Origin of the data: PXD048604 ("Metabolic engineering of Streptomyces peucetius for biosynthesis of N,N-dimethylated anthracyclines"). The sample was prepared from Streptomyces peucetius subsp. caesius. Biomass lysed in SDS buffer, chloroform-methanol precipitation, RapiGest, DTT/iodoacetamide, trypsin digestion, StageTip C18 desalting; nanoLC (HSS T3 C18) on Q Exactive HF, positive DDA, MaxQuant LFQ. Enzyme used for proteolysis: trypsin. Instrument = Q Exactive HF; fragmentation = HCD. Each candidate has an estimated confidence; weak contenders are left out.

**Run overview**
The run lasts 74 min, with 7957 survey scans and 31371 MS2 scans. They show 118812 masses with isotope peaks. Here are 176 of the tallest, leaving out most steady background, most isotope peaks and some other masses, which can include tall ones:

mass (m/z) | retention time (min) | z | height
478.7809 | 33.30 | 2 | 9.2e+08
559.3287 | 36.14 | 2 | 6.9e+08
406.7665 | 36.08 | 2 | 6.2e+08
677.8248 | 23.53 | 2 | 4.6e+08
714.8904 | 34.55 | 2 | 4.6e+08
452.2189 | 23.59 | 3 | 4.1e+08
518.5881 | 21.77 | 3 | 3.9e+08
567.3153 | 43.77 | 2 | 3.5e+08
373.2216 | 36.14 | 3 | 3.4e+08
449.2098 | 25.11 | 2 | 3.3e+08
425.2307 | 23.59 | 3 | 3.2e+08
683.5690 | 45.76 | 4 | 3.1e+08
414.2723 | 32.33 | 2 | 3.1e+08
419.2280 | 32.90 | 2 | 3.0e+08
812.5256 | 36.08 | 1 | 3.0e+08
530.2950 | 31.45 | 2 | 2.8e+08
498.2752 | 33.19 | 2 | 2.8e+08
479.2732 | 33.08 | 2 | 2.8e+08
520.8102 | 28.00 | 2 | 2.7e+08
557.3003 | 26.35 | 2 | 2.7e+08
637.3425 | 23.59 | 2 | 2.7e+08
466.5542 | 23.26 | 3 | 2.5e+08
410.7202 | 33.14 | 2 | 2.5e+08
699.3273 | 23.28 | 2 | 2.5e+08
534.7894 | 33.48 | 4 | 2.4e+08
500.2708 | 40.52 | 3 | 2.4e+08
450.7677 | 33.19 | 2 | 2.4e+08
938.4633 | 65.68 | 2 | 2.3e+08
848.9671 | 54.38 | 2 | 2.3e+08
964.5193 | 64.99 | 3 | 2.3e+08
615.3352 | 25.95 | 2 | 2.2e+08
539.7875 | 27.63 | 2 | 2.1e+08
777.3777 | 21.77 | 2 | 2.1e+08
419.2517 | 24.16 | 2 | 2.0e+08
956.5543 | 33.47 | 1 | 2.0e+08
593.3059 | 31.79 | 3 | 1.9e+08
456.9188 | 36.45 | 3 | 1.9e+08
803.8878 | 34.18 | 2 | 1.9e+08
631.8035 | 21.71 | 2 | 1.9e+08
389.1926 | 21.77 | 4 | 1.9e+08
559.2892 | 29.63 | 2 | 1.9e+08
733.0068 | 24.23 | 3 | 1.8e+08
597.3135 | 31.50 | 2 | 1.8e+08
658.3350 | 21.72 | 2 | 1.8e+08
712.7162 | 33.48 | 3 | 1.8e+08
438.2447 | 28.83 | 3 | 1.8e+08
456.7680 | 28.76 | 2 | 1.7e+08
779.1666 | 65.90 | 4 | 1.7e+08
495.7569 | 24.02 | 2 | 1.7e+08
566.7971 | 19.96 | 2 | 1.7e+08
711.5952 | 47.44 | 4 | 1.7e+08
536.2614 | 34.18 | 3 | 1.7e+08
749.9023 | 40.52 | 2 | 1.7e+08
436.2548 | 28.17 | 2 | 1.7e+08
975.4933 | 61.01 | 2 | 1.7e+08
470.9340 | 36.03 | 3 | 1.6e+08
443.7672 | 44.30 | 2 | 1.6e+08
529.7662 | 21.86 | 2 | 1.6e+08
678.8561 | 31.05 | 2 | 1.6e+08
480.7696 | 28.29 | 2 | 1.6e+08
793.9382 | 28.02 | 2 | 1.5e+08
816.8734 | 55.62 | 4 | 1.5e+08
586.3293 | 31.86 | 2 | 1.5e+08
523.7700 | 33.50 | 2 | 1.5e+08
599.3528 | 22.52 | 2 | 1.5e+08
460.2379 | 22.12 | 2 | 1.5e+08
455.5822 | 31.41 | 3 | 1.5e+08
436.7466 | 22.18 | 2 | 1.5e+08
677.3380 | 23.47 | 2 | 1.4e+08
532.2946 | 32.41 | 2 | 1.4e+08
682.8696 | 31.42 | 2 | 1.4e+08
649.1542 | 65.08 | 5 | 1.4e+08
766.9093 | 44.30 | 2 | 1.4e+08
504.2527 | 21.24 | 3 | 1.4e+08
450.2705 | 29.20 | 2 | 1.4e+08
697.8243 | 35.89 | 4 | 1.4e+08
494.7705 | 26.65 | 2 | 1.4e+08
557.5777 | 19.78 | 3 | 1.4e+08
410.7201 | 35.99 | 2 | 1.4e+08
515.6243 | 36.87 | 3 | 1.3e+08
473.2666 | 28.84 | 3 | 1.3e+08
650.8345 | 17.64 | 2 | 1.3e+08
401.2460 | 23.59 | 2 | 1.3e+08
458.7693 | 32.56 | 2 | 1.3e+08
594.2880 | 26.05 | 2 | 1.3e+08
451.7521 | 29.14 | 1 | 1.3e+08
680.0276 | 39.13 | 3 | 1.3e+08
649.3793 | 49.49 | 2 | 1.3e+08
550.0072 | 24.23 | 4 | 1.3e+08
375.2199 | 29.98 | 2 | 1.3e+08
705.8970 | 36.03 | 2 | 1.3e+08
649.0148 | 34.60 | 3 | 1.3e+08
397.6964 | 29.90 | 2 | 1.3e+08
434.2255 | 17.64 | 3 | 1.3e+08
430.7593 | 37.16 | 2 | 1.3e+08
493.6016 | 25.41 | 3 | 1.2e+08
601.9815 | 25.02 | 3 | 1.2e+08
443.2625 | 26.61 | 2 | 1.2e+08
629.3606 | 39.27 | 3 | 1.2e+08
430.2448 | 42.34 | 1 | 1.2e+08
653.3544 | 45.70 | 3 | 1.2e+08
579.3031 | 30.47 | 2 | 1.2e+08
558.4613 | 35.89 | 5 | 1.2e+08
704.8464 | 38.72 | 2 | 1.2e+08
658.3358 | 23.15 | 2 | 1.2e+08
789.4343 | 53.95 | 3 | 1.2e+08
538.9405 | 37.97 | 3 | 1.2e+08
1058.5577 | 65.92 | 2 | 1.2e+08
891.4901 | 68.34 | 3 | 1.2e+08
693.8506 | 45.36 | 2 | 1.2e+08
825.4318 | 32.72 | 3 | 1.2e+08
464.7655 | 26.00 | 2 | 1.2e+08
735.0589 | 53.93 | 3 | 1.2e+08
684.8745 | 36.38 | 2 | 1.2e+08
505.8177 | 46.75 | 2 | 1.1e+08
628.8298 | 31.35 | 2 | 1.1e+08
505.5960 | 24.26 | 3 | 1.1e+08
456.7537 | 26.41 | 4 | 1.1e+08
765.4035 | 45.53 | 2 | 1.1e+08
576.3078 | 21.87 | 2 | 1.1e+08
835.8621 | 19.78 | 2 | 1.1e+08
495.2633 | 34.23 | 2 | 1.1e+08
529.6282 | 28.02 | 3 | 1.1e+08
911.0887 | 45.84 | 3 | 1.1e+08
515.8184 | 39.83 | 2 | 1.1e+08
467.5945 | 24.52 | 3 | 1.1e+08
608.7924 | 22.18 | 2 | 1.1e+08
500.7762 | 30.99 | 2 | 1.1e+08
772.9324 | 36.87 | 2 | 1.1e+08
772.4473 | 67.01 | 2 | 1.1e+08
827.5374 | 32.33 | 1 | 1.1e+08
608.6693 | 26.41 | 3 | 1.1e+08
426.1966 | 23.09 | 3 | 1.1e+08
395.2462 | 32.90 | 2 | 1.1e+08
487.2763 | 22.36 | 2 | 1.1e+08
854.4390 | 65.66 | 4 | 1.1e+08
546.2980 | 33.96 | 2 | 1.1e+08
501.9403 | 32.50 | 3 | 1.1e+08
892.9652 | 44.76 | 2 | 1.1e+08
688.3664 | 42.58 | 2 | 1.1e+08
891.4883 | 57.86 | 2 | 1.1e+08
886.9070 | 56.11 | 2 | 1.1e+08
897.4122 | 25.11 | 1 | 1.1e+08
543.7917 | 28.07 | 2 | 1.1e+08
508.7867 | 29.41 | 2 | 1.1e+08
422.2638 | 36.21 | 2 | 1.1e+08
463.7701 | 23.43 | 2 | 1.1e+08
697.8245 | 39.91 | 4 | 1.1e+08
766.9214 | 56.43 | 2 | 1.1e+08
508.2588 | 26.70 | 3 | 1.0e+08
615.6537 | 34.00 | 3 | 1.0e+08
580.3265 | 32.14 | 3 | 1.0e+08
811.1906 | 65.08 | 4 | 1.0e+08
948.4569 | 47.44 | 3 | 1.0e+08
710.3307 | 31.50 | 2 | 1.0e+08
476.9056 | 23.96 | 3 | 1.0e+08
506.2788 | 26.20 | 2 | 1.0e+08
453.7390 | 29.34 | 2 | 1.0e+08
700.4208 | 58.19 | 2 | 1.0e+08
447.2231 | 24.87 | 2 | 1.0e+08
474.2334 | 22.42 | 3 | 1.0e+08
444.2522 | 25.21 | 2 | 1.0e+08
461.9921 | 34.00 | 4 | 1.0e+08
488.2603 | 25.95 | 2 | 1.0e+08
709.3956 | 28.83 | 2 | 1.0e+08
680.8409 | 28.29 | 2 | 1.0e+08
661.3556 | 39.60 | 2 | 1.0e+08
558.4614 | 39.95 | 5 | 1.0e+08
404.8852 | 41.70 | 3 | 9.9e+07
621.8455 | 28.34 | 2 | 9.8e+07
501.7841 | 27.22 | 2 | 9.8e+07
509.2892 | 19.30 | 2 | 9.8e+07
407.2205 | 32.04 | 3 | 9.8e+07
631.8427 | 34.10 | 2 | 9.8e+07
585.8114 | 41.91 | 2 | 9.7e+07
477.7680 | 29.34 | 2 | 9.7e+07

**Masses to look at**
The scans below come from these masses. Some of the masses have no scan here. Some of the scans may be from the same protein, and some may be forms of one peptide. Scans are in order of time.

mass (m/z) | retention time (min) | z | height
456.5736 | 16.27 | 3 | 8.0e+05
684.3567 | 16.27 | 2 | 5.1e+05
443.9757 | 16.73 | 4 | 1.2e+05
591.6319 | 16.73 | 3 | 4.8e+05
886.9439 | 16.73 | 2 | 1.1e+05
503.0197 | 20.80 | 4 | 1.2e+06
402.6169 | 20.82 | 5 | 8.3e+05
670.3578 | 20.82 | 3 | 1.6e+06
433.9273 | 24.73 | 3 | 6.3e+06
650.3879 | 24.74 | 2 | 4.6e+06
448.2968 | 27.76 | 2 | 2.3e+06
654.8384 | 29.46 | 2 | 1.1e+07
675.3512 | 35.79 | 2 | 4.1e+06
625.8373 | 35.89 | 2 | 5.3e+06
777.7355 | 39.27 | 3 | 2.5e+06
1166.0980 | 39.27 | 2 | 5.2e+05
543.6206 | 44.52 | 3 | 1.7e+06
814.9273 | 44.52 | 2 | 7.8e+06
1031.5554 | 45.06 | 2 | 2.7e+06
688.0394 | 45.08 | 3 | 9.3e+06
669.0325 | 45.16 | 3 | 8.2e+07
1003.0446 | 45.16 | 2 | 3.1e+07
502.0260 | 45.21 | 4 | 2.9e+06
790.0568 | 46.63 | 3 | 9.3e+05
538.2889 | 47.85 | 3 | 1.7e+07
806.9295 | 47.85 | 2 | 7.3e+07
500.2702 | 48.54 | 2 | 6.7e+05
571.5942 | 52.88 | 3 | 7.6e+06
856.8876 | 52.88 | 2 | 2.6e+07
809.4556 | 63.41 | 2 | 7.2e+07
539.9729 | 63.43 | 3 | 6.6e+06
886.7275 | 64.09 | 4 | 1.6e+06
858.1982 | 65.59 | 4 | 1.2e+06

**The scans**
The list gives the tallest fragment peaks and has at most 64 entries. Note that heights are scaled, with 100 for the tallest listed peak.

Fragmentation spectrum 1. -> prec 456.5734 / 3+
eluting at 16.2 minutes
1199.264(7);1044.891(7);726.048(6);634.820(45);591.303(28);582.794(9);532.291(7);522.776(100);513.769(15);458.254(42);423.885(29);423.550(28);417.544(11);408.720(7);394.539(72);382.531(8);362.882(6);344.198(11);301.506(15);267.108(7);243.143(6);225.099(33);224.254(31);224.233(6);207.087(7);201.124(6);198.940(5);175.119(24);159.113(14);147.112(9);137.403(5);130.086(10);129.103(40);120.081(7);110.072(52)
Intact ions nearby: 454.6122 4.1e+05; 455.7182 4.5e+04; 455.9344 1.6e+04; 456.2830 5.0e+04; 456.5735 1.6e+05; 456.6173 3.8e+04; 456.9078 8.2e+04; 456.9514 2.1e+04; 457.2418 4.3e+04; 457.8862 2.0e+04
Fragment ions: y1 +R 175.119, y5 2+ 344.198, y6 2+ +E 408.720, y7 2+ +V 458.254, y8 2+ +E 522.776, y9 2+ +H 591.303, y9 3+ 394.539, y10 2+ +S 634.820, y10 3+ 423.550, y8-H2O 2+ 513.769, y9-NH3 2+ 582.794, a2 159.113, internal-SH-H2O 207.087, internal-SH 225.099, internal-HE 267.108, imm H 110.072, y10 3+ 13C 423.885
Rank 1: VSHEVEREQVR (0.99)
Protein: Methylmalonyl-CoA mutase family protein (OGH68_25270, A0ABY6IBS6)

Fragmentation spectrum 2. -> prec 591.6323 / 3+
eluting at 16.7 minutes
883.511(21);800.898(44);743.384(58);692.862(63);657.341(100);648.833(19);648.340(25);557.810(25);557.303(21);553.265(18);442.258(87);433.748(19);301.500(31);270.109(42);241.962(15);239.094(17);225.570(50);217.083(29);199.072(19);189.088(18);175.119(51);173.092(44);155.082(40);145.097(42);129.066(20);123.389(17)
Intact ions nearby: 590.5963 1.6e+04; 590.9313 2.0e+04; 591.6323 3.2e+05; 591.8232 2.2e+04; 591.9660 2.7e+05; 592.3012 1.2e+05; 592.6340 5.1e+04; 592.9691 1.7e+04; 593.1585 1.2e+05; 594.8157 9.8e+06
Fragment ions: y1 +R 175.119, y7 883.511, y7 2+ 442.258, y9 2+ +TE 557.303, y11 2+ +EA 657.341, y12 2+ +A 692.862, y13 2+ +T 743.384, y14 2+ +D 800.898, b2 +AT 173.092, y7-NH3 2+ 433.748, y11-H2O 2+ 648.340, y11-NH3 2+ 648.833, b2-H2O 155.082, b3-H2O 270.109, a2 145.097, internal-TD-CO 189.088, internal-TD-H2O 199.072, internal-TD 217.083, y9 2+ 13C 557.810
Rank 1: ATDTAEATEPETKPRR (0.90)

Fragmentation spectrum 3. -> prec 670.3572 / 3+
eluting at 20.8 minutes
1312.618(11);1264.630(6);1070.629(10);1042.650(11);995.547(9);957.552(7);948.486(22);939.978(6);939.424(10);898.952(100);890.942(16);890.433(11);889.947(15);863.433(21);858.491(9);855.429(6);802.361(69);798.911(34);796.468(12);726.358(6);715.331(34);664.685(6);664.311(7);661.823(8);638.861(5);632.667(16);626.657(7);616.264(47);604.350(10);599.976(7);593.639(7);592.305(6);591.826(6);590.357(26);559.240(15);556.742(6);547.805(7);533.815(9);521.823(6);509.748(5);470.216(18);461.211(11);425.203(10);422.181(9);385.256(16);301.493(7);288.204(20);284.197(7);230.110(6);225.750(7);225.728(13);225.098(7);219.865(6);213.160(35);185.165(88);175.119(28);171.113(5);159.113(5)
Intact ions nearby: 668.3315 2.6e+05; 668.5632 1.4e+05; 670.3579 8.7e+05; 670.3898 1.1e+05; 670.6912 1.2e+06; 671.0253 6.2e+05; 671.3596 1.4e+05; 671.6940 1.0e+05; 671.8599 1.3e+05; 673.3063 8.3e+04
Fragment ions: y1 +R 175.119, y3 +C[+57.0215]S 422.181, y4 +H 559.240, y5 +G 616.264, y6 +V 715.331, y7 +S 802.361, y8 +H 939.424, y8 2+ 470.216, y11 +PYL 1312.618, y13 2+ +KR 798.911, y14 2+ +E 863.433, y15 2+ +A 898.952, y16 2+ +V 948.486, b2 +IV 213.160, b3 +A 284.197, b8 957.552, b9 +L 1070.629, b10 2+ +H 604.350, y8-H2O 2+ 461.211, y12-NH3 2+ 726.358, y15-H2O 2+ 889.947, y15-NH3 2+ 890.433, y16-NH3 2+ 939.978, b11-H2O 2+ 638.861, a2 185.165, precursor-NH3 3+ 664.685, internal-VA 171.113, internal-HS 225.098, y15-NH3 2+ 13C 890.942
Rank 1: IVAEKRPYLHSVGHC[+57.0215]SR (0.99)

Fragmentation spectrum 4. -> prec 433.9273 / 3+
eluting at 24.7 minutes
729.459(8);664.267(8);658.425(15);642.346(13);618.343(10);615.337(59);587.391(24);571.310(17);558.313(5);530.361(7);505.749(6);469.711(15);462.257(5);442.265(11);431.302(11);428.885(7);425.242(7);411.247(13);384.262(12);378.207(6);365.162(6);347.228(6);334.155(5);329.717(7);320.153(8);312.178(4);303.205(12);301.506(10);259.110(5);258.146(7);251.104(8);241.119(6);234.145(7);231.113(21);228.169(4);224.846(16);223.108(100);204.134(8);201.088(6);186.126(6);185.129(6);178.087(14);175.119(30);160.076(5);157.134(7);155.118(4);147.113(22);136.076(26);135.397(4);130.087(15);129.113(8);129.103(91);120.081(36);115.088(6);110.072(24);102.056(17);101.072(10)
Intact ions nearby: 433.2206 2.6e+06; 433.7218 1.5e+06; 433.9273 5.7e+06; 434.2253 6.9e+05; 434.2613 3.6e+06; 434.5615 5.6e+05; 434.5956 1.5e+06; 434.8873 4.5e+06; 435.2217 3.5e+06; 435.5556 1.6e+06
Fragment ions: y1 +K 147.113, y2 +G 204.134, y3 +V 303.205, y4 +K 431.302, y5 +V 530.361, y6 +G 587.391, y7 +A 658.425, y7 2+ 329.717, y8 +A 729.459, b2 +KE 258.146, b4 +AL 442.265, b5 +E 571.310, b6 +A 642.346, y1-H2O 129.103, y1-NH3 130.087, y2-H2O 186.126, b2-NH3 241.119, b4-NH3 425.242, internal-GVKV 384.262, imm E 102.056
Rank 1: KEALEAAGVKVGK (0.99)
Protein: Succinate--CoA ligase [ADP-forming] subunit alpha (sucD, A0ABY6IDA1)

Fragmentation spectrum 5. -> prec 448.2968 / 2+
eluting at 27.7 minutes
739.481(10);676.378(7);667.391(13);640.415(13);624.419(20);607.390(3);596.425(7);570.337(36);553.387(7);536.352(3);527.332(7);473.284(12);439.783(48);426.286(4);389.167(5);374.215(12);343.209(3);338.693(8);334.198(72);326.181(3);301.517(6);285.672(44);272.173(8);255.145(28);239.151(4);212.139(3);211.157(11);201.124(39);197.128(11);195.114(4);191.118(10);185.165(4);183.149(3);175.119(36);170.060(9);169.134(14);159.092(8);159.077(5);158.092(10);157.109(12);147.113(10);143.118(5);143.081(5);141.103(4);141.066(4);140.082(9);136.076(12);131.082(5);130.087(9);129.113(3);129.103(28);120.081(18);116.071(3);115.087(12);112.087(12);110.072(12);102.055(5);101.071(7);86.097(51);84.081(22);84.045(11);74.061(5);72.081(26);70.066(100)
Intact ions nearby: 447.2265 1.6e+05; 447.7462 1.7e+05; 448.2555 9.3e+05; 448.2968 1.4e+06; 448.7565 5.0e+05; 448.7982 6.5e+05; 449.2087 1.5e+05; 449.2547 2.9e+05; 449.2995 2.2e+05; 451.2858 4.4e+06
Fragment ions: y1 +R 175.119, y2 +P 272.173, y3 +A 343.209, y5 +LA 527.332, y6 +L 640.415, y7 +V 739.481, b5 553.387, b6 +A 624.419, y1-H2O 157.109, y1-NH3 158.092, y2-NH3 255.145, y3-NH3 326.181, b2-NH3 239.151, b5-NH3 536.352, b6-NH3 607.390, a1 129.113, a6 596.425, precursor-NH3 2+ 439.783, internal-AA-CO 115.087, internal-AA 143.081, imm P 70.066, imm V 72.081, imm L/I 86.097, imm R-NH3 112.087
Rank 1: RVLLAAPR (0.99)
Protein: 4-hydroxy-3-methylbut-2-enyl diphosphate reductase (ispH, A0ABY6IAZ0)

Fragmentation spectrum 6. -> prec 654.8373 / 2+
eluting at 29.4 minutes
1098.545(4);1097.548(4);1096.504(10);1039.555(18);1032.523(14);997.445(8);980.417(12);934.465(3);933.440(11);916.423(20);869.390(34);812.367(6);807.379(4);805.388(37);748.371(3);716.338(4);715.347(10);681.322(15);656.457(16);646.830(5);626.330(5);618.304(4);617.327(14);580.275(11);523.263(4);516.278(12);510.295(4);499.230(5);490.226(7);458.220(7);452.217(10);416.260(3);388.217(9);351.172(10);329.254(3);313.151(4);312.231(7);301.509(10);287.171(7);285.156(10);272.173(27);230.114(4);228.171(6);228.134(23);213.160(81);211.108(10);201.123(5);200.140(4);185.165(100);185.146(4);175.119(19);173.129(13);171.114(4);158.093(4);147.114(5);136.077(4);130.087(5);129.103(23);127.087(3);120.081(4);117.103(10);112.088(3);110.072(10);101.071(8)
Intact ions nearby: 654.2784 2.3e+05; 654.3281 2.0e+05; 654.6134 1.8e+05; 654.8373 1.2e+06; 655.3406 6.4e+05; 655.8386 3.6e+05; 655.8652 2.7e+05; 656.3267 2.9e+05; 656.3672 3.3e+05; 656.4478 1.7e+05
Fragment ions: y1 +K 147.114, y3 +GM[+15.9949] 351.172, y4 +T 452.217, y5 +A 523.263, y6 +G 580.275, y7 +T 681.322, y8 +M 812.367, y9 +G 869.390, y10 +Q 997.445, y10 2+ 499.230, y11 +V 1096.504, b2 +VI 213.160, b3 +V 312.231, y1-H2O 129.103, y1-NH3 130.087, y3-CH4SO 287.171, y4-CH4SO 388.217, y6-CH4SO 516.278, y7-CH4SO 617.327, y8-CH4SO 748.371, y9-CH4SO 805.388, y10-NH3 980.417, y10-H2O 2+ 490.226, y11-CH4SO 1032.523, a2 185.165, internal-VQ-CO 200.140, internal-VQ 228.134, internal-TGA 230.114, internal-VQG 285.156, imm Q 101.071
Rank 1: VIVQGMTGATGM[+15.9949]K (0.99)
Protein: Succinate--CoA ligase [ADP-forming] subunit alpha (sucD, A0ABY6IDA1)

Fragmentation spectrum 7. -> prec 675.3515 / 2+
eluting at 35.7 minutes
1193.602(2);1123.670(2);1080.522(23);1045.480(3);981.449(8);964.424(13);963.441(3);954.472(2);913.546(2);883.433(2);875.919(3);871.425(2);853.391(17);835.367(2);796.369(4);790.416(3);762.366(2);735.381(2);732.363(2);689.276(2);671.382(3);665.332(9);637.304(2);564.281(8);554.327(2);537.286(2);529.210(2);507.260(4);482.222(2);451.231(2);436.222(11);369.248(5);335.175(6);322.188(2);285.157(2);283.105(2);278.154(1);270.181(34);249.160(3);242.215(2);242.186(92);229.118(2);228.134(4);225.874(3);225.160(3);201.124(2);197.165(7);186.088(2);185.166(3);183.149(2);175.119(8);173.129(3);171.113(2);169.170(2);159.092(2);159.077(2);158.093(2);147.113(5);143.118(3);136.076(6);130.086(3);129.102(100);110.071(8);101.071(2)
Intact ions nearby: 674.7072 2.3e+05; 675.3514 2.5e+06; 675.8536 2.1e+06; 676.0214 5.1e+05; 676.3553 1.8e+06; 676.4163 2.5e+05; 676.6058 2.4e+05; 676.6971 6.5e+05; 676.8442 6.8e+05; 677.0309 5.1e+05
Relative to scan 6, this peptide measures about 41.03 Da heavier. Recurring here: scan 6's y1. Moved by the same mass: scan 6's y5 to 564.281 (y6 here), y8 to 853.391 (y9 here).
Fragment ions: y1 +K 147.113, y2 +M 278.154, y3 +G 335.175, y4 +T 436.222, y5 +A 507.260, y6 +G 564.281, y7 +T 665.332, y8 +M 796.369, y9 +G 853.391, y10 +Q 981.449, y11 +V 1080.522, y12 +I 1193.602, b2 +[+57.0215]-VI 270.181, b3 +V 369.248, b5 +QG 554.327, y1-NH3 130.086, y10-H2O 963.441, y10-NH3 964.424, y10-H2O 2+ 482.222, a1 129.102, a2 242.186, internal-QG-CO 158.093, internal-TG 159.077, internal-QG 186.088, internal-VQ 228.134, internal-VQG 285.157, imm Q 101.071
Rank 1: [+57.0215]-VIVQGMTGATGMK (0.85)
Protein: Succinate--CoA ligase [ADP-forming] subunit alpha (sucD, A0ABY6IDA1)

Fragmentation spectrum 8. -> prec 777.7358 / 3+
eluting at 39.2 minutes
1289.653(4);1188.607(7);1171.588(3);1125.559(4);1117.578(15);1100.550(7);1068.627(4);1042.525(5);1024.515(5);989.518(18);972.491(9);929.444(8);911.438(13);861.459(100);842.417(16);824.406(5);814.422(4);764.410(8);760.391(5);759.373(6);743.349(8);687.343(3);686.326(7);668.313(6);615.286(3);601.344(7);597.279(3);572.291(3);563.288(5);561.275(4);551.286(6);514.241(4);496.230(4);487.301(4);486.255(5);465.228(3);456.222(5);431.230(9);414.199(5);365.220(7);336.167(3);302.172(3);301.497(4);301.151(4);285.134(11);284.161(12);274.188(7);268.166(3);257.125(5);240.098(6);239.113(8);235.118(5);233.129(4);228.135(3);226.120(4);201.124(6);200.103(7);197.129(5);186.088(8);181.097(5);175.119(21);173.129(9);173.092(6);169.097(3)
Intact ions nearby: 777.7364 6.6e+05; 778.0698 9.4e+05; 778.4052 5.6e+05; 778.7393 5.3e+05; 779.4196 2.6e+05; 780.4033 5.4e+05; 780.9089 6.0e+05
Fragment ions: y1 +R 175.119, y2 +V 274.188, y4 +NV 487.301, y5 +N 601.344, y6 +Y 764.410, y7 +P 861.459, y7 2+ 431.230, y8 +Q 989.518, y9 +Q 1117.578, y10 +A 1188.607, y11 +T 1289.653, b2 +FH 285.134, b4 +TQ 514.241, b5 +T 615.286, b6 +A 686.326, b7 +G 743.349, b8 +V 842.417, b9 +S 929.444, b9 2+ 465.228, b10 +L 1042.525, b11 2+ +T 572.291, y8-NH3 972.491, y9-NH3 1100.550, y10-NH3 1171.588, y15-H2O 2+ 814.422, b4-H2O 496.230, b5-H2O 597.279, b6-H2O 668.313, b8-H2O 824.406, b9-H2O 911.438, b9-H2O 2+ 456.222, b10-H2O 1024.515, b11-H2O 1125.559, b11-H2O 2+ 563.288, internal-TA 173.092, internal-SL-CO 173.129, internal-AQ 200.103, internal-SL 201.124, internal-QP 226.120, internal-AGV 228.135, internal-HT 239.113, internal-QQ 257.125, internal-SLT-H2O 284.161, internal-QTA 301.151, internal-SLT 302.172, internal-PYNNVV 687.343
Rank 1: FHTQTAGVSLTAQQPYNNVVR (0.99)
Protein: Methylmalonyl-CoA mutase family protein (OGH68_25270, A0ABY6IBS6)

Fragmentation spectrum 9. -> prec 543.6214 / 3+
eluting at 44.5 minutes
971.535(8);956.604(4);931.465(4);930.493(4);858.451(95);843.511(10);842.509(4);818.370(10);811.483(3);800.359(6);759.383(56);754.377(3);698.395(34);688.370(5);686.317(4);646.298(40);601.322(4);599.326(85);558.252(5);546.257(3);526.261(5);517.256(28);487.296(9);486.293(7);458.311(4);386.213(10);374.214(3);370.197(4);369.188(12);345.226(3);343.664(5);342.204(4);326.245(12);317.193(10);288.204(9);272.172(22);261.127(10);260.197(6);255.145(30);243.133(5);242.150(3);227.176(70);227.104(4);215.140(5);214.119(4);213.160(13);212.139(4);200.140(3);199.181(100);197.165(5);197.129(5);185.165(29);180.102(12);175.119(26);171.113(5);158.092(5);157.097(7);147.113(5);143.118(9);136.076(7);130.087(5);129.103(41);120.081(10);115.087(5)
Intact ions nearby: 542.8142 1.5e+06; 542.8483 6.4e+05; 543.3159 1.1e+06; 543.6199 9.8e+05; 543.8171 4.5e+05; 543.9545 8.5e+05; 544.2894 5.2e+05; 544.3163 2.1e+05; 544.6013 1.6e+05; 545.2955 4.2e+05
Fragment ions: y1 +R 175.119, y2 +P 272.172, y3 +N 386.213, y6 +GGV 599.326, y7 +V 698.395, y8 +I 811.483, b2 +LM[+15.9949] 261.127, b3 +L 374.214, b5 +GD 546.257, b8 +GTN 818.370, b9 +I 931.465, y1-NH3 158.092, y2-NH3 255.145, y3-NH3 369.188, b2-CH4SO 197.129, b7-H2O 686.317, b8-CH4SO 754.377, b8-H2O 800.359, internal-VGG 214.119
Rank 1: LM[+15.9949]LGDGTNIVGGVNPR (0.99)
Protein: Succinate--CoA ligase [ADP-forming] subunit alpha (sucD, A0ABY6IDA1)
Likely interfering peptide: IIVIEMNPR [z=2] - b2 227.176, b3 326.245, y4 517.256, y5 646.298, y6 759.383, y7 858.451, y8 971.535

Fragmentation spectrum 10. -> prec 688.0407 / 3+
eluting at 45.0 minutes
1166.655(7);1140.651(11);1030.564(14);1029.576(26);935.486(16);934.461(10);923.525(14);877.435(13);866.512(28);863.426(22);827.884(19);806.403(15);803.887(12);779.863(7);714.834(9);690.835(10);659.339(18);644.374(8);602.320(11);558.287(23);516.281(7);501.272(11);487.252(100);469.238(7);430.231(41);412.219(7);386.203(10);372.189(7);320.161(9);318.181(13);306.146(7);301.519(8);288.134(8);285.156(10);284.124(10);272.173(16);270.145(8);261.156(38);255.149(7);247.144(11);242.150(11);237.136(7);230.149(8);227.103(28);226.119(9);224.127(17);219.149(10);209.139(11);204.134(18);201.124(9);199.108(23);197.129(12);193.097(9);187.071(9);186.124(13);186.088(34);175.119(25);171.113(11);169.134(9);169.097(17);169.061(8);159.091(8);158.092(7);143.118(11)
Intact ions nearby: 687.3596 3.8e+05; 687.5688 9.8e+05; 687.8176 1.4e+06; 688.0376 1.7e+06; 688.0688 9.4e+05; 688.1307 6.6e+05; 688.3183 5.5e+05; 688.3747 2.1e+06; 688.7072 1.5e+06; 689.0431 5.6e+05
Fragment ions: y1 +K[+57.0215] 204.134, y2 +G 261.156, y4 +PE 487.252, y5 +A 558.287, y6 +T 659.339, y7 +F 806.403, y8 +G 863.426, y9 +A 934.461, b2 +AN 186.088, b3 +V 285.156, b4 +T 386.203, b9 866.512, b10 +Y 1029.576, y1-H2O 186.124, y3-H2O 372.189, y4-H2O 469.238, b2-NH3 169.061, a2 158.092, internal-VA-CO 143.118, internal-AP 169.097, internal-PV-CO 169.134, internal-VA 171.113, internal-EG 187.071, internal-PV 197.129, internal-PE-CO 199.108, internal-VT 201.124, internal-PE 227.103, internal-TK 230.149, internal-TAP 270.145, internal-PEG 284.124, internal-GFT-H2O 288.134, internal-GFT 306.146, internal-VGY 320.161, internal-PVVGY 516.281
Rank 1: ANVTKPVVGYVAGFTAPEGK[+57.0215] (0.70); or ANVTKPVVGYVAGFTAPE[+57.0215]GK (0.05)
The site of the modification is ambiguous.
Protein: Succinate--CoA ligase [ADP-forming] subunit alpha (sucD, A0ABY6IDA1), if the peptide is right

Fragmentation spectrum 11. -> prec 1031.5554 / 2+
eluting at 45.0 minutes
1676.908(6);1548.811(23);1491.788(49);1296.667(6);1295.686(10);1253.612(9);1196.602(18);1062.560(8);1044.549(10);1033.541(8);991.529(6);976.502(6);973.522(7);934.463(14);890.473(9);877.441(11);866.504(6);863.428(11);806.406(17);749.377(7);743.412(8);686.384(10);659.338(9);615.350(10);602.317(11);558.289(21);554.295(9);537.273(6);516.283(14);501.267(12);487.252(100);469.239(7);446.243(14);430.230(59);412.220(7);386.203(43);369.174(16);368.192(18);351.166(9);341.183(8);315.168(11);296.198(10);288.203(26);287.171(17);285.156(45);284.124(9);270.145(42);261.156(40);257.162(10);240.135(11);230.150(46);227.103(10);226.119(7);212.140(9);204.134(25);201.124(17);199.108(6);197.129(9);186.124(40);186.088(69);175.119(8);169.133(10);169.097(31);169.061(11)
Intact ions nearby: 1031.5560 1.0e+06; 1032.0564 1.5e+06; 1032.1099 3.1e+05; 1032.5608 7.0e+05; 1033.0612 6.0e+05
Fragment ions: y2 +GK 204.134, y4 +PE 430.230, y5 +A 501.267, y6 +T 602.317, y7 +F 749.377, y8 +G 806.406, y9 +A 877.441, y10 +V 976.502, y12 +GY 1196.602, y15 +PVV 1491.788, y16 +K[+57.0215] 1676.908, b2 +AN 186.088, b3 +V 285.156, b4 +T 386.203, b8 866.504, y2-H2O 186.124, y3-H2O 315.168, y4-H2O 412.220, b2-NH3 169.061, b4-H2O 368.192, b4-NH3 369.174, b5-NH3 554.295, a3 257.162, internal-AP 169.097, internal-PV-CO 169.133, internal-PV 197.129, internal-PE-CO 199.108, internal-VT 201.124, internal-PE 227.103, internal-TAP 270.145, internal-PEG 284.124, internal-TK[+57.0215] 287.171, internal-PVV 296.198, internal-PVVGY 516.283, internal-PVVGYV 615.350
Rank 1: ANVTK[+57.0215]PVVGYVAGFTAPEGK (0.55); or ANVTKPVVGYVAGFTAPEGK[+57.0215] (0.20)
The site of the modification is ambiguous.
Protein: Succinate--CoA ligase [ADP-forming] subunit alpha (sucD, A0ABY6IDA1), if the peptide is right

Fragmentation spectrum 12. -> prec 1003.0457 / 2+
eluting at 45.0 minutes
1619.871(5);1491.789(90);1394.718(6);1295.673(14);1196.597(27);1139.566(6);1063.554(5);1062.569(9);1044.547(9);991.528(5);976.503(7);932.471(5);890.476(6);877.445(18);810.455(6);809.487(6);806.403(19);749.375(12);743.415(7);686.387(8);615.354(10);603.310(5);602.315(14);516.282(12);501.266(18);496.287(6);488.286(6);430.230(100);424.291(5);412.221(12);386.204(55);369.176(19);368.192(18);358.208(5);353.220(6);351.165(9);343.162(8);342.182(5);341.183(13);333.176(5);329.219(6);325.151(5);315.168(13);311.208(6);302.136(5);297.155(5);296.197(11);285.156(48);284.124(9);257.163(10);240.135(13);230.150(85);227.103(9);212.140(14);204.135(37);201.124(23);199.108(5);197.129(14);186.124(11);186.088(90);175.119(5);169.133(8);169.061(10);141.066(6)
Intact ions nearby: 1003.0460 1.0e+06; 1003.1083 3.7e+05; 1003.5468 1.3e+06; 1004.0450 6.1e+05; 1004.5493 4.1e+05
Fragment ions: y2 +GK 204.135, y3 +E 333.176, y4 +P 430.230, y5 +A 501.266, y6 +T 602.315, y7 +F 749.375, y8 +G 806.403, y9 +A 877.445, y10 +V 976.503, y11 +Y 1139.566, y12 +G 1196.597, y13 +V 1295.673, y14 +V 1394.718, y15 +P 1491.789, y16 +K 1619.871, y16 2+ 810.455, b2 +AN 186.088, b3 +V 285.156, b4 +T 386.204, b8 809.487, y2-H2O 186.124, y3-H2O 315.168, y4-H2O 412.221, b2-NH3 169.061, b4-H2O 368.192, b4-NH3 369.176, b5-H2O 496.287, a3 257.163, a4 358.208, internal-PV-CO 169.133, internal-PV 197.129, internal-PE-CO 199.108, internal-VT 201.124, internal-TK-H2O 212.140, internal-PE 227.103, internal-TK 230.150, internal-PEG 284.124, internal-PVV 296.197, internal-VTK-H2O 311.208, internal-VTK 329.219, internal-PVVG 353.220, internal-KPVV 424.291, internal-PVVGY 516.282, internal-PVVGYV 615.354
Rank 1: ANVTKPVVGYVAGFTAPEGK (0.99)
Protein: Succinate--CoA ligase [ADP-forming] subunit alpha (sucD, A0ABY6IDA1)

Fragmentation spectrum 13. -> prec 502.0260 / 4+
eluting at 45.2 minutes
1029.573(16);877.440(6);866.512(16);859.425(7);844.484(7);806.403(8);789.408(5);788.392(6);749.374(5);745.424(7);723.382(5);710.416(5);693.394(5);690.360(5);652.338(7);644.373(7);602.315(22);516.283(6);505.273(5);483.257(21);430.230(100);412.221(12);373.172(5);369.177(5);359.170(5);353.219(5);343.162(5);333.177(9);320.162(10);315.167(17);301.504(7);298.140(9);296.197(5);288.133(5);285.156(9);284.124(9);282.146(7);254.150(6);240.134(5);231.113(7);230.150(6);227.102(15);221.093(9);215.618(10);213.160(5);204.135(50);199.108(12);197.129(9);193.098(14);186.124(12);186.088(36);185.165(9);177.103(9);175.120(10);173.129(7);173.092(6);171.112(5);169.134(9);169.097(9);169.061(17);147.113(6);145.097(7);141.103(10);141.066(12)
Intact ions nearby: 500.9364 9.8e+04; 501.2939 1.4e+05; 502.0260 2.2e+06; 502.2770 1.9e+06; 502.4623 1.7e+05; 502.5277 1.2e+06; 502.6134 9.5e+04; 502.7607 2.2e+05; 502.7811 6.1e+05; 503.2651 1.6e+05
The same neutral mass as scan 12, in a different charge state and at about the same time. The peaks in common include scan 12's b2, b3, y2, y3, y4, y6, y8 and y9.
Fragment ions: y1 +K 147.113, y2 +G 204.135, y3 +E 333.177, y4 +P 430.230, y4 2+ 215.618, y6 +TA 602.315, y8 +GF 806.403, y9 +A 877.440, b2 +AN 186.088, b3 +V 285.156, b7 710.416, b9 +VG 866.512, b10 +Y 1029.573, y2-H2O 186.124, y3-H2O 315.167, y4-H2O 412.221, y5-H2O 483.257, y8-H2O 788.392, y9-H2O 859.425, b2-NH3 169.061, b4-NH3 369.177, b7-NH3 693.394, internal-AP-CO 141.103, internal-TA-CO 145.097, internal-AP 169.097, internal-PV-CO 169.134, internal-VA 171.112, internal-TA 173.092, internal-GY-CO 193.098, internal-PV 197.129, internal-PE-CO 199.108, internal-GY 221.093, internal-PE 227.102, internal-TK 230.150, internal-PEG 284.124, internal-PVV 296.197, internal-APE 298.140, internal-VGY 320.162, internal-PVVG 353.219, internal-PVVGY 516.283
Rank 1: ANVTKPVVGYVAGFTAPEGK (0.99)
Protein: Succinate--CoA ligase [ADP-forming] subunit alpha (sucD, A0ABY6IDA1)

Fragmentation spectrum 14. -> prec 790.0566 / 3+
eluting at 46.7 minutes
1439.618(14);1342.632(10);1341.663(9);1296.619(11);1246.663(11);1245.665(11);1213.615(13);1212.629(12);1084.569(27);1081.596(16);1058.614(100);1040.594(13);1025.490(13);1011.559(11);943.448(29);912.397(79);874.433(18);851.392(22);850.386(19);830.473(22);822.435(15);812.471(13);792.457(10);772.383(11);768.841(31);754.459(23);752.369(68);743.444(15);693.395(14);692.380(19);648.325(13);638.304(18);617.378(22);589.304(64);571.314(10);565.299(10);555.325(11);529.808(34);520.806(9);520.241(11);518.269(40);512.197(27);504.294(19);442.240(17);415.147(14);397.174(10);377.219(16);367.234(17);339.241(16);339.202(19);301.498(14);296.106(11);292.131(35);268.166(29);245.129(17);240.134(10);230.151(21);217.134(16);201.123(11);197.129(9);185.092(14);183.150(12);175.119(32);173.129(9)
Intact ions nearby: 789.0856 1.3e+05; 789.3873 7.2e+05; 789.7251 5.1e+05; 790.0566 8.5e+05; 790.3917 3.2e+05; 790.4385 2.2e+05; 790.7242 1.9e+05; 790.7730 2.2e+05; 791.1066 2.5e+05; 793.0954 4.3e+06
Fragment ions: y1 +R 175.119, y4 +TQN 518.269, y5 +A 589.304, y6 +Y 752.369, y7 +C[+57.0215] 912.397, y8 +I 1025.490, y12 1439.618, y13 2+ +P 768.841, b2 +TK 230.151, b3 +F 377.219, b7 743.444, b8 +S 830.473, b13 1341.663, b8-H2O 812.471, internal-PGL 268.166, internal-PGLV 367.234, internal-PPSD 397.174, internal-PSDD 415.147, internal-PPSDD 512.197
Rank 1: TKFPGLVSPPSDDIC[+57.0215]YATQNR via the M+2 peak (0.99)
Protein: 4-hydroxy-3-methylbut-2-enyl diphosphate reductase (ispH, A0ABY6IAZ0)

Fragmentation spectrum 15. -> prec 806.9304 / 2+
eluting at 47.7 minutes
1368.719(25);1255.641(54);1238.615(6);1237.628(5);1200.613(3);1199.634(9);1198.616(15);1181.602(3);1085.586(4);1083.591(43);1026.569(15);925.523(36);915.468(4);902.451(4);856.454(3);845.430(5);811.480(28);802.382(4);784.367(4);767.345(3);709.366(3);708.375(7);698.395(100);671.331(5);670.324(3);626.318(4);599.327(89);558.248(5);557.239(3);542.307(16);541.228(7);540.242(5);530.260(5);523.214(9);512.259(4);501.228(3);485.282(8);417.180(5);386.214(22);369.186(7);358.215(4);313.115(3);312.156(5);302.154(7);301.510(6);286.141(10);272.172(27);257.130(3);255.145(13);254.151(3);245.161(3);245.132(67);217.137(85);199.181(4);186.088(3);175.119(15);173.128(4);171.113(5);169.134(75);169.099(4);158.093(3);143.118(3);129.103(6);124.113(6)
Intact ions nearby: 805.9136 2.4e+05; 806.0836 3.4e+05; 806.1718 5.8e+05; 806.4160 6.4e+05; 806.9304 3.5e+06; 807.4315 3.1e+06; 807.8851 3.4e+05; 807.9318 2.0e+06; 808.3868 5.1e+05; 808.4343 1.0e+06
Against scan 9, the neutral mass is about 16.00 Da lighter. The peaks in common include scan 9's y1, y2, y3, y6, y7 and y8. Shifted by that mass: that scan's b2 to 245.132, b3 to 358.215, b5 to 530.260, b8 to 802.382, b9 to 915.468.
Fragment ions: y1 +R 175.119, y2 +P 272.172, y3 +N 386.214, y4 +V 485.282, y5 +G 542.307, y6 +G 599.327, y7 +V 698.395, y8 +I 811.480, y9 +N 925.523, y10 +T 1026.569, y11 +G 1083.591, y12 +D 1198.616, y13 +G 1255.641, y14 +L 1368.719, b2 +LM 245.132, b3 +L 358.215, b5 +GD 530.260, b8 +GTN 802.382, b9 +I 915.468, y1-NH3 158.093, y2-NH3 255.145, y3-NH3 369.186, y12-NH3 1181.602, y13-H2O 1237.628, y13-NH3 1238.615, b5-H2O 512.259, b7-H2O 670.324, b8-H2O 784.367, a2 217.137, internal-LG-CO 143.118, internal-LG 171.113, internal-LGD 286.141, internal-MLG 302.154, internal-MLGD 417.180
Rank 1: LMLGDGTNIVGGVNPR (0.99)
Protein: Succinate--CoA ligase [ADP-forming] subunit alpha (sucD, A0ABY6IDA1)

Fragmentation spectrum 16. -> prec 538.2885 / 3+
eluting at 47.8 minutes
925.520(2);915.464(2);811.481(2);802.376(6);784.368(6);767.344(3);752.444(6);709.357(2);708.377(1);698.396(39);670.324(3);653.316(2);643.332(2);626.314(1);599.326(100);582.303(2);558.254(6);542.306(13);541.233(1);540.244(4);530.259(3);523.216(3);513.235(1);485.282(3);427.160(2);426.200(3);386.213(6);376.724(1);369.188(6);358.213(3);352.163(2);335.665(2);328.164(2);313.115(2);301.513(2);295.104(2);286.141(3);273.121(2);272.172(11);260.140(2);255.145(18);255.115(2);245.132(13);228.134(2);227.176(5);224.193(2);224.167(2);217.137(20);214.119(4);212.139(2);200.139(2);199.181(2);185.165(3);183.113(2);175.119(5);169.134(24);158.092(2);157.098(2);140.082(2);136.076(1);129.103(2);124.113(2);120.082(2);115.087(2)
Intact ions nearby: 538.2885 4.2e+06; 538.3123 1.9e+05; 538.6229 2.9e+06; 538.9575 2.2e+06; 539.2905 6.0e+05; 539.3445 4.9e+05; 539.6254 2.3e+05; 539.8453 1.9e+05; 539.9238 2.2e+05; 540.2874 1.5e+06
The same neutral mass as scan 15, in a different charge state and at about the same time. Shared peaks include scan 15's y2, y3, y4, y5, y6, y7, y8 and y9.
Fragment ions: y1 +R 175.119, y2 +P 272.172, y3 +N 386.213, y4 +V 485.282, y5 +G 542.306, y6 +G 599.326, y7 +V 698.396, y8 +I 811.481, y9 +N 925.520, b2 +LM 245.132, b3 +L 358.213, b5 +GD 530.259, b8 +GTN 802.376, b9 +I 915.464, y1-NH3 158.092, y2-NH3 255.145, y3-NH3 369.188, y6-NH3 582.303, b7-H2O 670.324, b8-H2O 784.368, a2 217.137, internal-VG-CO 129.103, internal-VG 157.098, internal-NI-CO 200.139, internal-VN 214.119, internal-NI 228.134, internal-GTN 273.121, internal-LGD 286.141, internal-GGVN 328.164
Rank 1: LMLGDGTNIVGGVNPR (0.99)
Protein: Succinate--CoA ligase [ADP-forming] subunit alpha (sucD, A0ABY6IDA1)

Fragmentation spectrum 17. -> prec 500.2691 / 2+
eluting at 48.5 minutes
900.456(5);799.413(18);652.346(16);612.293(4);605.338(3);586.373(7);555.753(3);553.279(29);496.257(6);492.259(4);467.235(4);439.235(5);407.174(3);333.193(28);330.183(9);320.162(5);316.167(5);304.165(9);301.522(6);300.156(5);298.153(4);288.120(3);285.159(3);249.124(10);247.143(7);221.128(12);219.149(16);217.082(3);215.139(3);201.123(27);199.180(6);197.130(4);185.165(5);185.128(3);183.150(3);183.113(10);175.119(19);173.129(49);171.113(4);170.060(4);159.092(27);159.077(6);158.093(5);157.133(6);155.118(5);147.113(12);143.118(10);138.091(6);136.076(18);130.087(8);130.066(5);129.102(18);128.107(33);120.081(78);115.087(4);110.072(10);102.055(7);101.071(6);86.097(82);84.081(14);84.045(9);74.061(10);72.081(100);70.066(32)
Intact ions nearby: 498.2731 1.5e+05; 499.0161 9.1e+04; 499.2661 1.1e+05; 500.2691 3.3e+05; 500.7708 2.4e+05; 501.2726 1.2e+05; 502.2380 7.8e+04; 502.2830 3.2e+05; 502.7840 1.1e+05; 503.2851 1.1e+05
Fragment ions: y1 +K 147.113, y2 +W 333.193, y3 +Y 496.257, y4 +G 553.279, y5 +V 652.346, y6 +F 799.413, y7 +T 900.456, b2 +VT 201.123, y1-H2O 129.102, y1-NH3 130.087, y2-NH3 316.167, b2-H2O 183.113, b3-H2O 330.183, a2 173.129, internal-FV-CO 219.149, internal-TF-CO 221.128, internal-FV 247.143, internal-TF 249.124, internal-FVG 304.165, internal-VGY 320.162, internal-GYW 407.174, imm V 72.081, imm T 74.061, imm K-NH3 84.081, imm F 120.081, imm Y 136.076, imm W 159.092
Rank 1: VTFVGYWK (0.99)

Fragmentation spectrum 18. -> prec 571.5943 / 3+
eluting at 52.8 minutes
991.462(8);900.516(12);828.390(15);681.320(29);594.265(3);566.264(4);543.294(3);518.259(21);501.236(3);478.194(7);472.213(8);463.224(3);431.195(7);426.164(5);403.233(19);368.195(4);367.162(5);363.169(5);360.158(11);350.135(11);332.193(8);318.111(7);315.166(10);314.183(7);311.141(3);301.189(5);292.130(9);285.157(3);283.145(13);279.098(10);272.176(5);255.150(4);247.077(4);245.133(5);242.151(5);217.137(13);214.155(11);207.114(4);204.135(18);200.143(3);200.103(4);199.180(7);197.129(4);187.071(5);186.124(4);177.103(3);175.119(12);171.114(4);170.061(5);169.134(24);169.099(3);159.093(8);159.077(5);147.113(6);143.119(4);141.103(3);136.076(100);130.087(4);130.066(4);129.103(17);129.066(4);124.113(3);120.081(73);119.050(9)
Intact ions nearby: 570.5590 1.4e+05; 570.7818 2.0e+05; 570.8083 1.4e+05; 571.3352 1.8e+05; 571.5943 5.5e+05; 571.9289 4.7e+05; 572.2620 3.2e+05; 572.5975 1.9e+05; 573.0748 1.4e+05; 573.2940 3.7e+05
Fragment ions: y1 +K 147.113, y2 +G 204.135, y3 +Q 332.193, y4 +A 403.233, y5 +D 518.259, y6 +Y 681.320, y7 +F 828.390, y8 +Y 991.462, b2 +LM 245.133, b3 +D 360.158, b4 +A 431.195, b5 +Y 594.265, y1-H2O 129.103, y1-NH3 130.087, y2-H2O 186.124, y3-H2O 314.183, y3-NH3 315.166, y5-NH3 501.236, a2 217.137, a5 566.264, internal-DA-CO 159.077, internal-DA 187.071, internal-AQ 200.103, internal-MD 247.077, internal-YD 279.098, internal-YF-CO 283.145, internal-YQ 292.130, internal-YF 311.141, internal-MDA 318.111, internal-DAY 350.135, internal-AYQ 363.169, internal-FYD 426.164, internal-DAYQ 478.194, imm F 120.081, imm Y 136.076
Rank 1: LMDAYQYFYDAQGK (0.99)

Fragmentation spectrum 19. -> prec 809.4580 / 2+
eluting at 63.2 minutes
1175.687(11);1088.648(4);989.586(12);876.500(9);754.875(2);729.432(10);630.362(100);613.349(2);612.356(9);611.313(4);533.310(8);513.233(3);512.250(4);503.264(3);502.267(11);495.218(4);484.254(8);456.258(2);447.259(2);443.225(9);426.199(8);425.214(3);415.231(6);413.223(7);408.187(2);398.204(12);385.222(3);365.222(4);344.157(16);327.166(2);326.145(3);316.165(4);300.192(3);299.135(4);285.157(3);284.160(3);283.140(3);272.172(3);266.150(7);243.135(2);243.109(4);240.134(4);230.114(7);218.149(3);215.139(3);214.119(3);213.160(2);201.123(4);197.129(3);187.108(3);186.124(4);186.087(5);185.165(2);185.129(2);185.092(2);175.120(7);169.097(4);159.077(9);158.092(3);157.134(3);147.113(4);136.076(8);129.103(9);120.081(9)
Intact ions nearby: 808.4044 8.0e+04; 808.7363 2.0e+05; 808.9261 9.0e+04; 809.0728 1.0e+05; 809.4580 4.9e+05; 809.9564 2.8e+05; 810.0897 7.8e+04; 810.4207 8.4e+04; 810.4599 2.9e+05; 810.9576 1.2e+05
Fragment ions: y1 +K 147.113, y2 +A 218.149, y3 +F 365.222, y5 +PA 533.310, y6 +P 630.362, y7 +V 729.432, y8 +F 876.500, y9 +L 989.586, y10 +V 1088.648, y11 +S 1175.687, b2 +TG 159.077, b3 +A 230.114, b4 +N 344.157, b5 +V 443.225, y1-H2O 129.103, y2-NH3 201.123, b4-H2O 326.145, b5-H2O 425.214, b5-NH3 426.199, b6-H2O 512.250, b6-NH3 513.233, b7-H2O 611.313, a4 316.165, a5 415.231, internal-AN-CO 158.092, internal-PA 169.097, internal-VL-CO 185.165, internal-AN 186.087, internal-NV-CO 186.124, internal-VS 187.108, internal-VP 197.129, internal-VL 213.160, internal-NV 214.119, internal-GAN 243.109, internal-PPA 266.150, internal-ANV 285.157, internal-SVL 300.192, internal-SVLF 447.259, internal-PPAFA 484.254, imm F 120.081
Rank 1: TGANVSVLFVPPAFAK (0.99)
Protein: Succinate--CoA ligase [ADP-forming] subunit alpha (sucD, A0ABY6IDA1)

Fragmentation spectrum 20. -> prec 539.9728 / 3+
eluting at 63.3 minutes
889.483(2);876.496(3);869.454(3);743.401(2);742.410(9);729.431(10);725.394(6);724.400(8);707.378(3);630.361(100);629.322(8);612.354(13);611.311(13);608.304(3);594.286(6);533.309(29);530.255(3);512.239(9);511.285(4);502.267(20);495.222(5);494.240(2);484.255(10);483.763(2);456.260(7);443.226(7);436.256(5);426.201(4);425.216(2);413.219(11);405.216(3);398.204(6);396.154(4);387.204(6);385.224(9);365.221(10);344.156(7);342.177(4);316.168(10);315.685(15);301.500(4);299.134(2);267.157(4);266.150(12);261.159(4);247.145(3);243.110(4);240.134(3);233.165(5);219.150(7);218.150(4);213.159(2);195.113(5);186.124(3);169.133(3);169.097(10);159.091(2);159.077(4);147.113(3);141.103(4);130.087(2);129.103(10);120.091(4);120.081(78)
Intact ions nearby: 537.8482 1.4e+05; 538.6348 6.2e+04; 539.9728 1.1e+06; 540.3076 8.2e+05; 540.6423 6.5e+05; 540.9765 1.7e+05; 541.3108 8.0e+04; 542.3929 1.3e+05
The same neutral mass as scan 19, in a different charge state and at about the same time. Recurring here: that scan's b5, y1, y2, y3, y5, y6, y7 and y8.
Fragment ions: y1 +K 147.113, y2 +A 218.150, y3 +F 365.221, y4 +A 436.256, y5 +P 533.309, y5 2+ 267.157, y6 +P 630.361, y6 2+ 315.685, y7 +V 729.431, y8 +F 876.496, b2 +TG 159.077, b4 +AN 344.156, b5 +V 443.226, b6 +S 530.255, b7 +V 629.322, b8 +L 742.410, b9 +F 889.483, y1-H2O 129.103, y1-NH3 130.087, b5-H2O 425.216, b5-NH3 426.201, b7-H2O 611.311, b8-H2O 724.400, a6 502.267, internal-PA-CO 141.103, internal-PA 169.097, internal-PP 195.113, internal-VL 213.159, internal-FV-CO 219.150, internal-LF-CO 233.165, internal-GAN 243.110, internal-FV 247.145, internal-LF 261.159, internal-PPA 266.150, internal-PAF 316.168, internal-GANV 342.177, internal-PAFA 387.204, internal-PPAF 413.219, internal-PPAFA 484.255, imm F 120.081
Rank 1: TGANVSVLFVPPAFAK (0.99)
Protein: Succinate--CoA ligase [ADP-forming] subunit alpha (sucD, A0ABY6IDA1)

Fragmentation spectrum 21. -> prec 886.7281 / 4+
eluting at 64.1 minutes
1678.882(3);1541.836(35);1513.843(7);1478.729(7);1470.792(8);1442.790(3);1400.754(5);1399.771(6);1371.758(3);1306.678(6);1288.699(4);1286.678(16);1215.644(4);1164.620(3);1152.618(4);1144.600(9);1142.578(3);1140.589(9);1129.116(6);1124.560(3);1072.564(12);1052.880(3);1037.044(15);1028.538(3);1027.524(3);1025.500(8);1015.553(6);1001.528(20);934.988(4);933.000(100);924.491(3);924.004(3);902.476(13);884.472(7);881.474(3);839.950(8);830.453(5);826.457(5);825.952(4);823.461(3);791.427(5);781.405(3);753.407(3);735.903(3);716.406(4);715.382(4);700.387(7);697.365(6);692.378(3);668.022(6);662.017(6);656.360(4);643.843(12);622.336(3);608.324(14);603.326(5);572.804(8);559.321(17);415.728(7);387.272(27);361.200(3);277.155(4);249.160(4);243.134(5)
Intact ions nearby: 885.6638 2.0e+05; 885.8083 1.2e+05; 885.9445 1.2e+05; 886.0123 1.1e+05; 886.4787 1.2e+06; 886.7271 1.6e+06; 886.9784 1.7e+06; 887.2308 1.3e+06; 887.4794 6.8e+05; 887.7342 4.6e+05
Fragment ions: y3 +IVR 387.272, y5 +GD 559.321, y7 +RD 830.453, y7 2+ 415.728, y12 2+ 656.360, y15 2+ +AQA 791.427, y17 2+ +SV 884.472, y18 2+ +P 933.000, y18 3+ 622.336, y19 2+ +H 1001.528, y19 3+ 668.022, y20 2+ +A 1037.044, y21 2+ +A 1072.564, y21 3+ 715.382, y22 2+ +L 1129.116, y23 2+ +A 1164.620, b3 +GFR 361.200, b5 +IE 603.326, b6 +L 716.406, b8 +GE 902.476, b9 +I 1015.553, b10 +E 1144.600, b10 2+ 572.804, b11 +A 1215.644, b11 2+ 608.324, b12 +A 1286.678, b12 2+ 643.843, b13 +L 1399.771, b13 2+ 700.387, b14 +A 1470.792, b14 2+ 735.903, b15 +A 1541.836, b16 +H 1678.882, b16 2+ 839.950, b31 3+ 1052.880, y9-NH3 1025.500, y10-NH3 1124.560, y18-H2O 2+ 924.004, y18-NH3 2+ 924.491, y20-NH3 2+ 1028.538, a13 1371.758, a15 1513.843, internal-IE 243.134
Rank 1: GFRIELGEIEAALAAHPSVAQAAVVPDRDGDIVR via the M+1 peak (0.99)

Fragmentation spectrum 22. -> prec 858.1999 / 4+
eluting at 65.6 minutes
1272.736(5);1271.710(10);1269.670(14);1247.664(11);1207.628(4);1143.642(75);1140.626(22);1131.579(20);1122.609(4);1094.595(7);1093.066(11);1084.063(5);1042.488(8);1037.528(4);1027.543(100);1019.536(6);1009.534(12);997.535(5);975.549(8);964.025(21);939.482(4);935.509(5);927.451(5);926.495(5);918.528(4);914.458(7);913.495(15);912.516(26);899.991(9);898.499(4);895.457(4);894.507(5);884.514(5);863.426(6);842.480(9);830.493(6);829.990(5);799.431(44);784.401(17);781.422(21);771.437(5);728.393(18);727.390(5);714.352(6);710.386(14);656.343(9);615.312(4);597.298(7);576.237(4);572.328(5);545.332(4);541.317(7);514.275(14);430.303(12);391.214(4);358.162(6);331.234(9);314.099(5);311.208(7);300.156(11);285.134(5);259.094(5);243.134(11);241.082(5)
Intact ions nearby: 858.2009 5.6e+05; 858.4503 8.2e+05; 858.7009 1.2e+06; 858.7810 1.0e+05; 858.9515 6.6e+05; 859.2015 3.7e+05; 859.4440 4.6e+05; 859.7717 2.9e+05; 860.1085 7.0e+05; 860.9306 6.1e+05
Fragment ions: no ion series assigned
Rank 1: unidentified

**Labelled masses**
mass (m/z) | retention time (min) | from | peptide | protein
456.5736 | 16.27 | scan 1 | VSHEVEREQVR | Methylmalonyl-CoA mutase family protein (A0ABY6IBS6)
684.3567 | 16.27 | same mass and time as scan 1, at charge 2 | VSHEVEREQVR | Methylmalonyl-CoA mutase family protein (A0ABY6IBS6)
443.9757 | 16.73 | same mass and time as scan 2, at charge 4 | ATDTAEATEPETKPRR | -
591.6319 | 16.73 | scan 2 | ATDTAEATEPETKPRR | -
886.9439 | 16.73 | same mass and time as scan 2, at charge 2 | ATDTAEATEPETKPRR | -
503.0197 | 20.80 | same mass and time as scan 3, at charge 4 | IVAEKRPYLHSVGHC[+57.0215]SR | -
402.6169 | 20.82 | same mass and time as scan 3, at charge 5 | IVAEKRPYLHSVGHC[+57.0215]SR | -
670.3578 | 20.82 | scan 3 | IVAEKRPYLHSVGHC[+57.0215]SR | -
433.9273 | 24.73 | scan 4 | KEALEAAGVKVGK | sucD
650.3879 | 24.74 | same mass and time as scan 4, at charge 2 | KEALEAAGVKVGK | sucD
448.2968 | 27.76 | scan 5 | RVLLAAPR | ispH
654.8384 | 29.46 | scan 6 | VIVQGMTGATGM[+15.9949]K | sucD
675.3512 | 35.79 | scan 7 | [+57.0215]-VIVQGMTGATGMK | sucD
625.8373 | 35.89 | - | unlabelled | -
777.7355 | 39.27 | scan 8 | FHTQTAGVSLTAQQPYNNVVR | Methylmalonyl-CoA mutase family protein (A0ABY6IBS6)
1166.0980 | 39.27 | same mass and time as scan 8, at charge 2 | FHTQTAGVSLTAQQPYNNVVR | Methylmalonyl-CoA mutase family protein (A0ABY6IBS6)
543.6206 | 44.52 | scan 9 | LM[+15.9949]LGDGTNIVGGVNPR | sucD
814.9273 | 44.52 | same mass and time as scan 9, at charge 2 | LM[+15.9949]LGDGTNIVGGVNPR | sucD
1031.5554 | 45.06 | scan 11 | ANVTK[+57.0215]PVVGYVAGFTAPEGK (uncertain) | sucD, if the peptide is right
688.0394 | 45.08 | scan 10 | ANVTKPVVGYVAGFTAPEGK[+57.0215] (uncertain) | sucD, if the peptide is right
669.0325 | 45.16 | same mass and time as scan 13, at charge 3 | ANVTKPVVGYVAGFTAPEGK | sucD
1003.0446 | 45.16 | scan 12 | ANVTKPVVGYVAGFTAPEGK | sucD
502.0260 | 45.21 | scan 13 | ANVTKPVVGYVAGFTAPEGK | sucD
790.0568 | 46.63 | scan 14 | TKFPGLVSPPSDDIC[+57.0215]YATQNR via the M+2 peak | ispH
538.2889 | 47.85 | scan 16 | LMLGDGTNIVGGVNPR | sucD
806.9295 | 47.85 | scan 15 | LMLGDGTNIVGGVNPR | sucD
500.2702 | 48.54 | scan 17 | VTFVGYWK | -
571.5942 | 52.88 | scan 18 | LMDAYQYFYDAQGK | -
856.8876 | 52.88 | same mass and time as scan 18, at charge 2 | LMDAYQYFYDAQGK | -
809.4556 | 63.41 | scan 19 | TGANVSVLFVPPAFAK | sucD
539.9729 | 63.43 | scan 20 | TGANVSVLFVPPAFAK | sucD
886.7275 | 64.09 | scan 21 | GFRIELGEIEAALAAHPSVAQAAVVPDRDGDIVR via the M+1 peak | -
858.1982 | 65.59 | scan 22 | unlabelled | -

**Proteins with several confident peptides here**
- Scans 1 and 8: 2 peptides of Methylmalonyl-CoA mutase family protein (OGH68_25270, A0ABY6IBS6). These scans cover residues 319-339 and 491-501 of its 566 residues.
- Scans 4, 6, 7, 9, 12, 13, 15, 16, 19 and 20: 5 peptides of Succinate--CoA ligase [ADP-forming] subunit alpha (sucD, A0ABY6IDA1). These scans cover residues 11-23, 27-42, 68-83, 228-247 and 267-279 of its 294 residues. Scans 10 and 11 may belong here too.
- Scans 5 and 14: 2 peptides of 4-hydroxy-3-methylbut-2-enyl diphosphate reductase (ispH, A0ABY6IAZ0). These scans cover residues 9-16 and 187-207 of its 331 residues.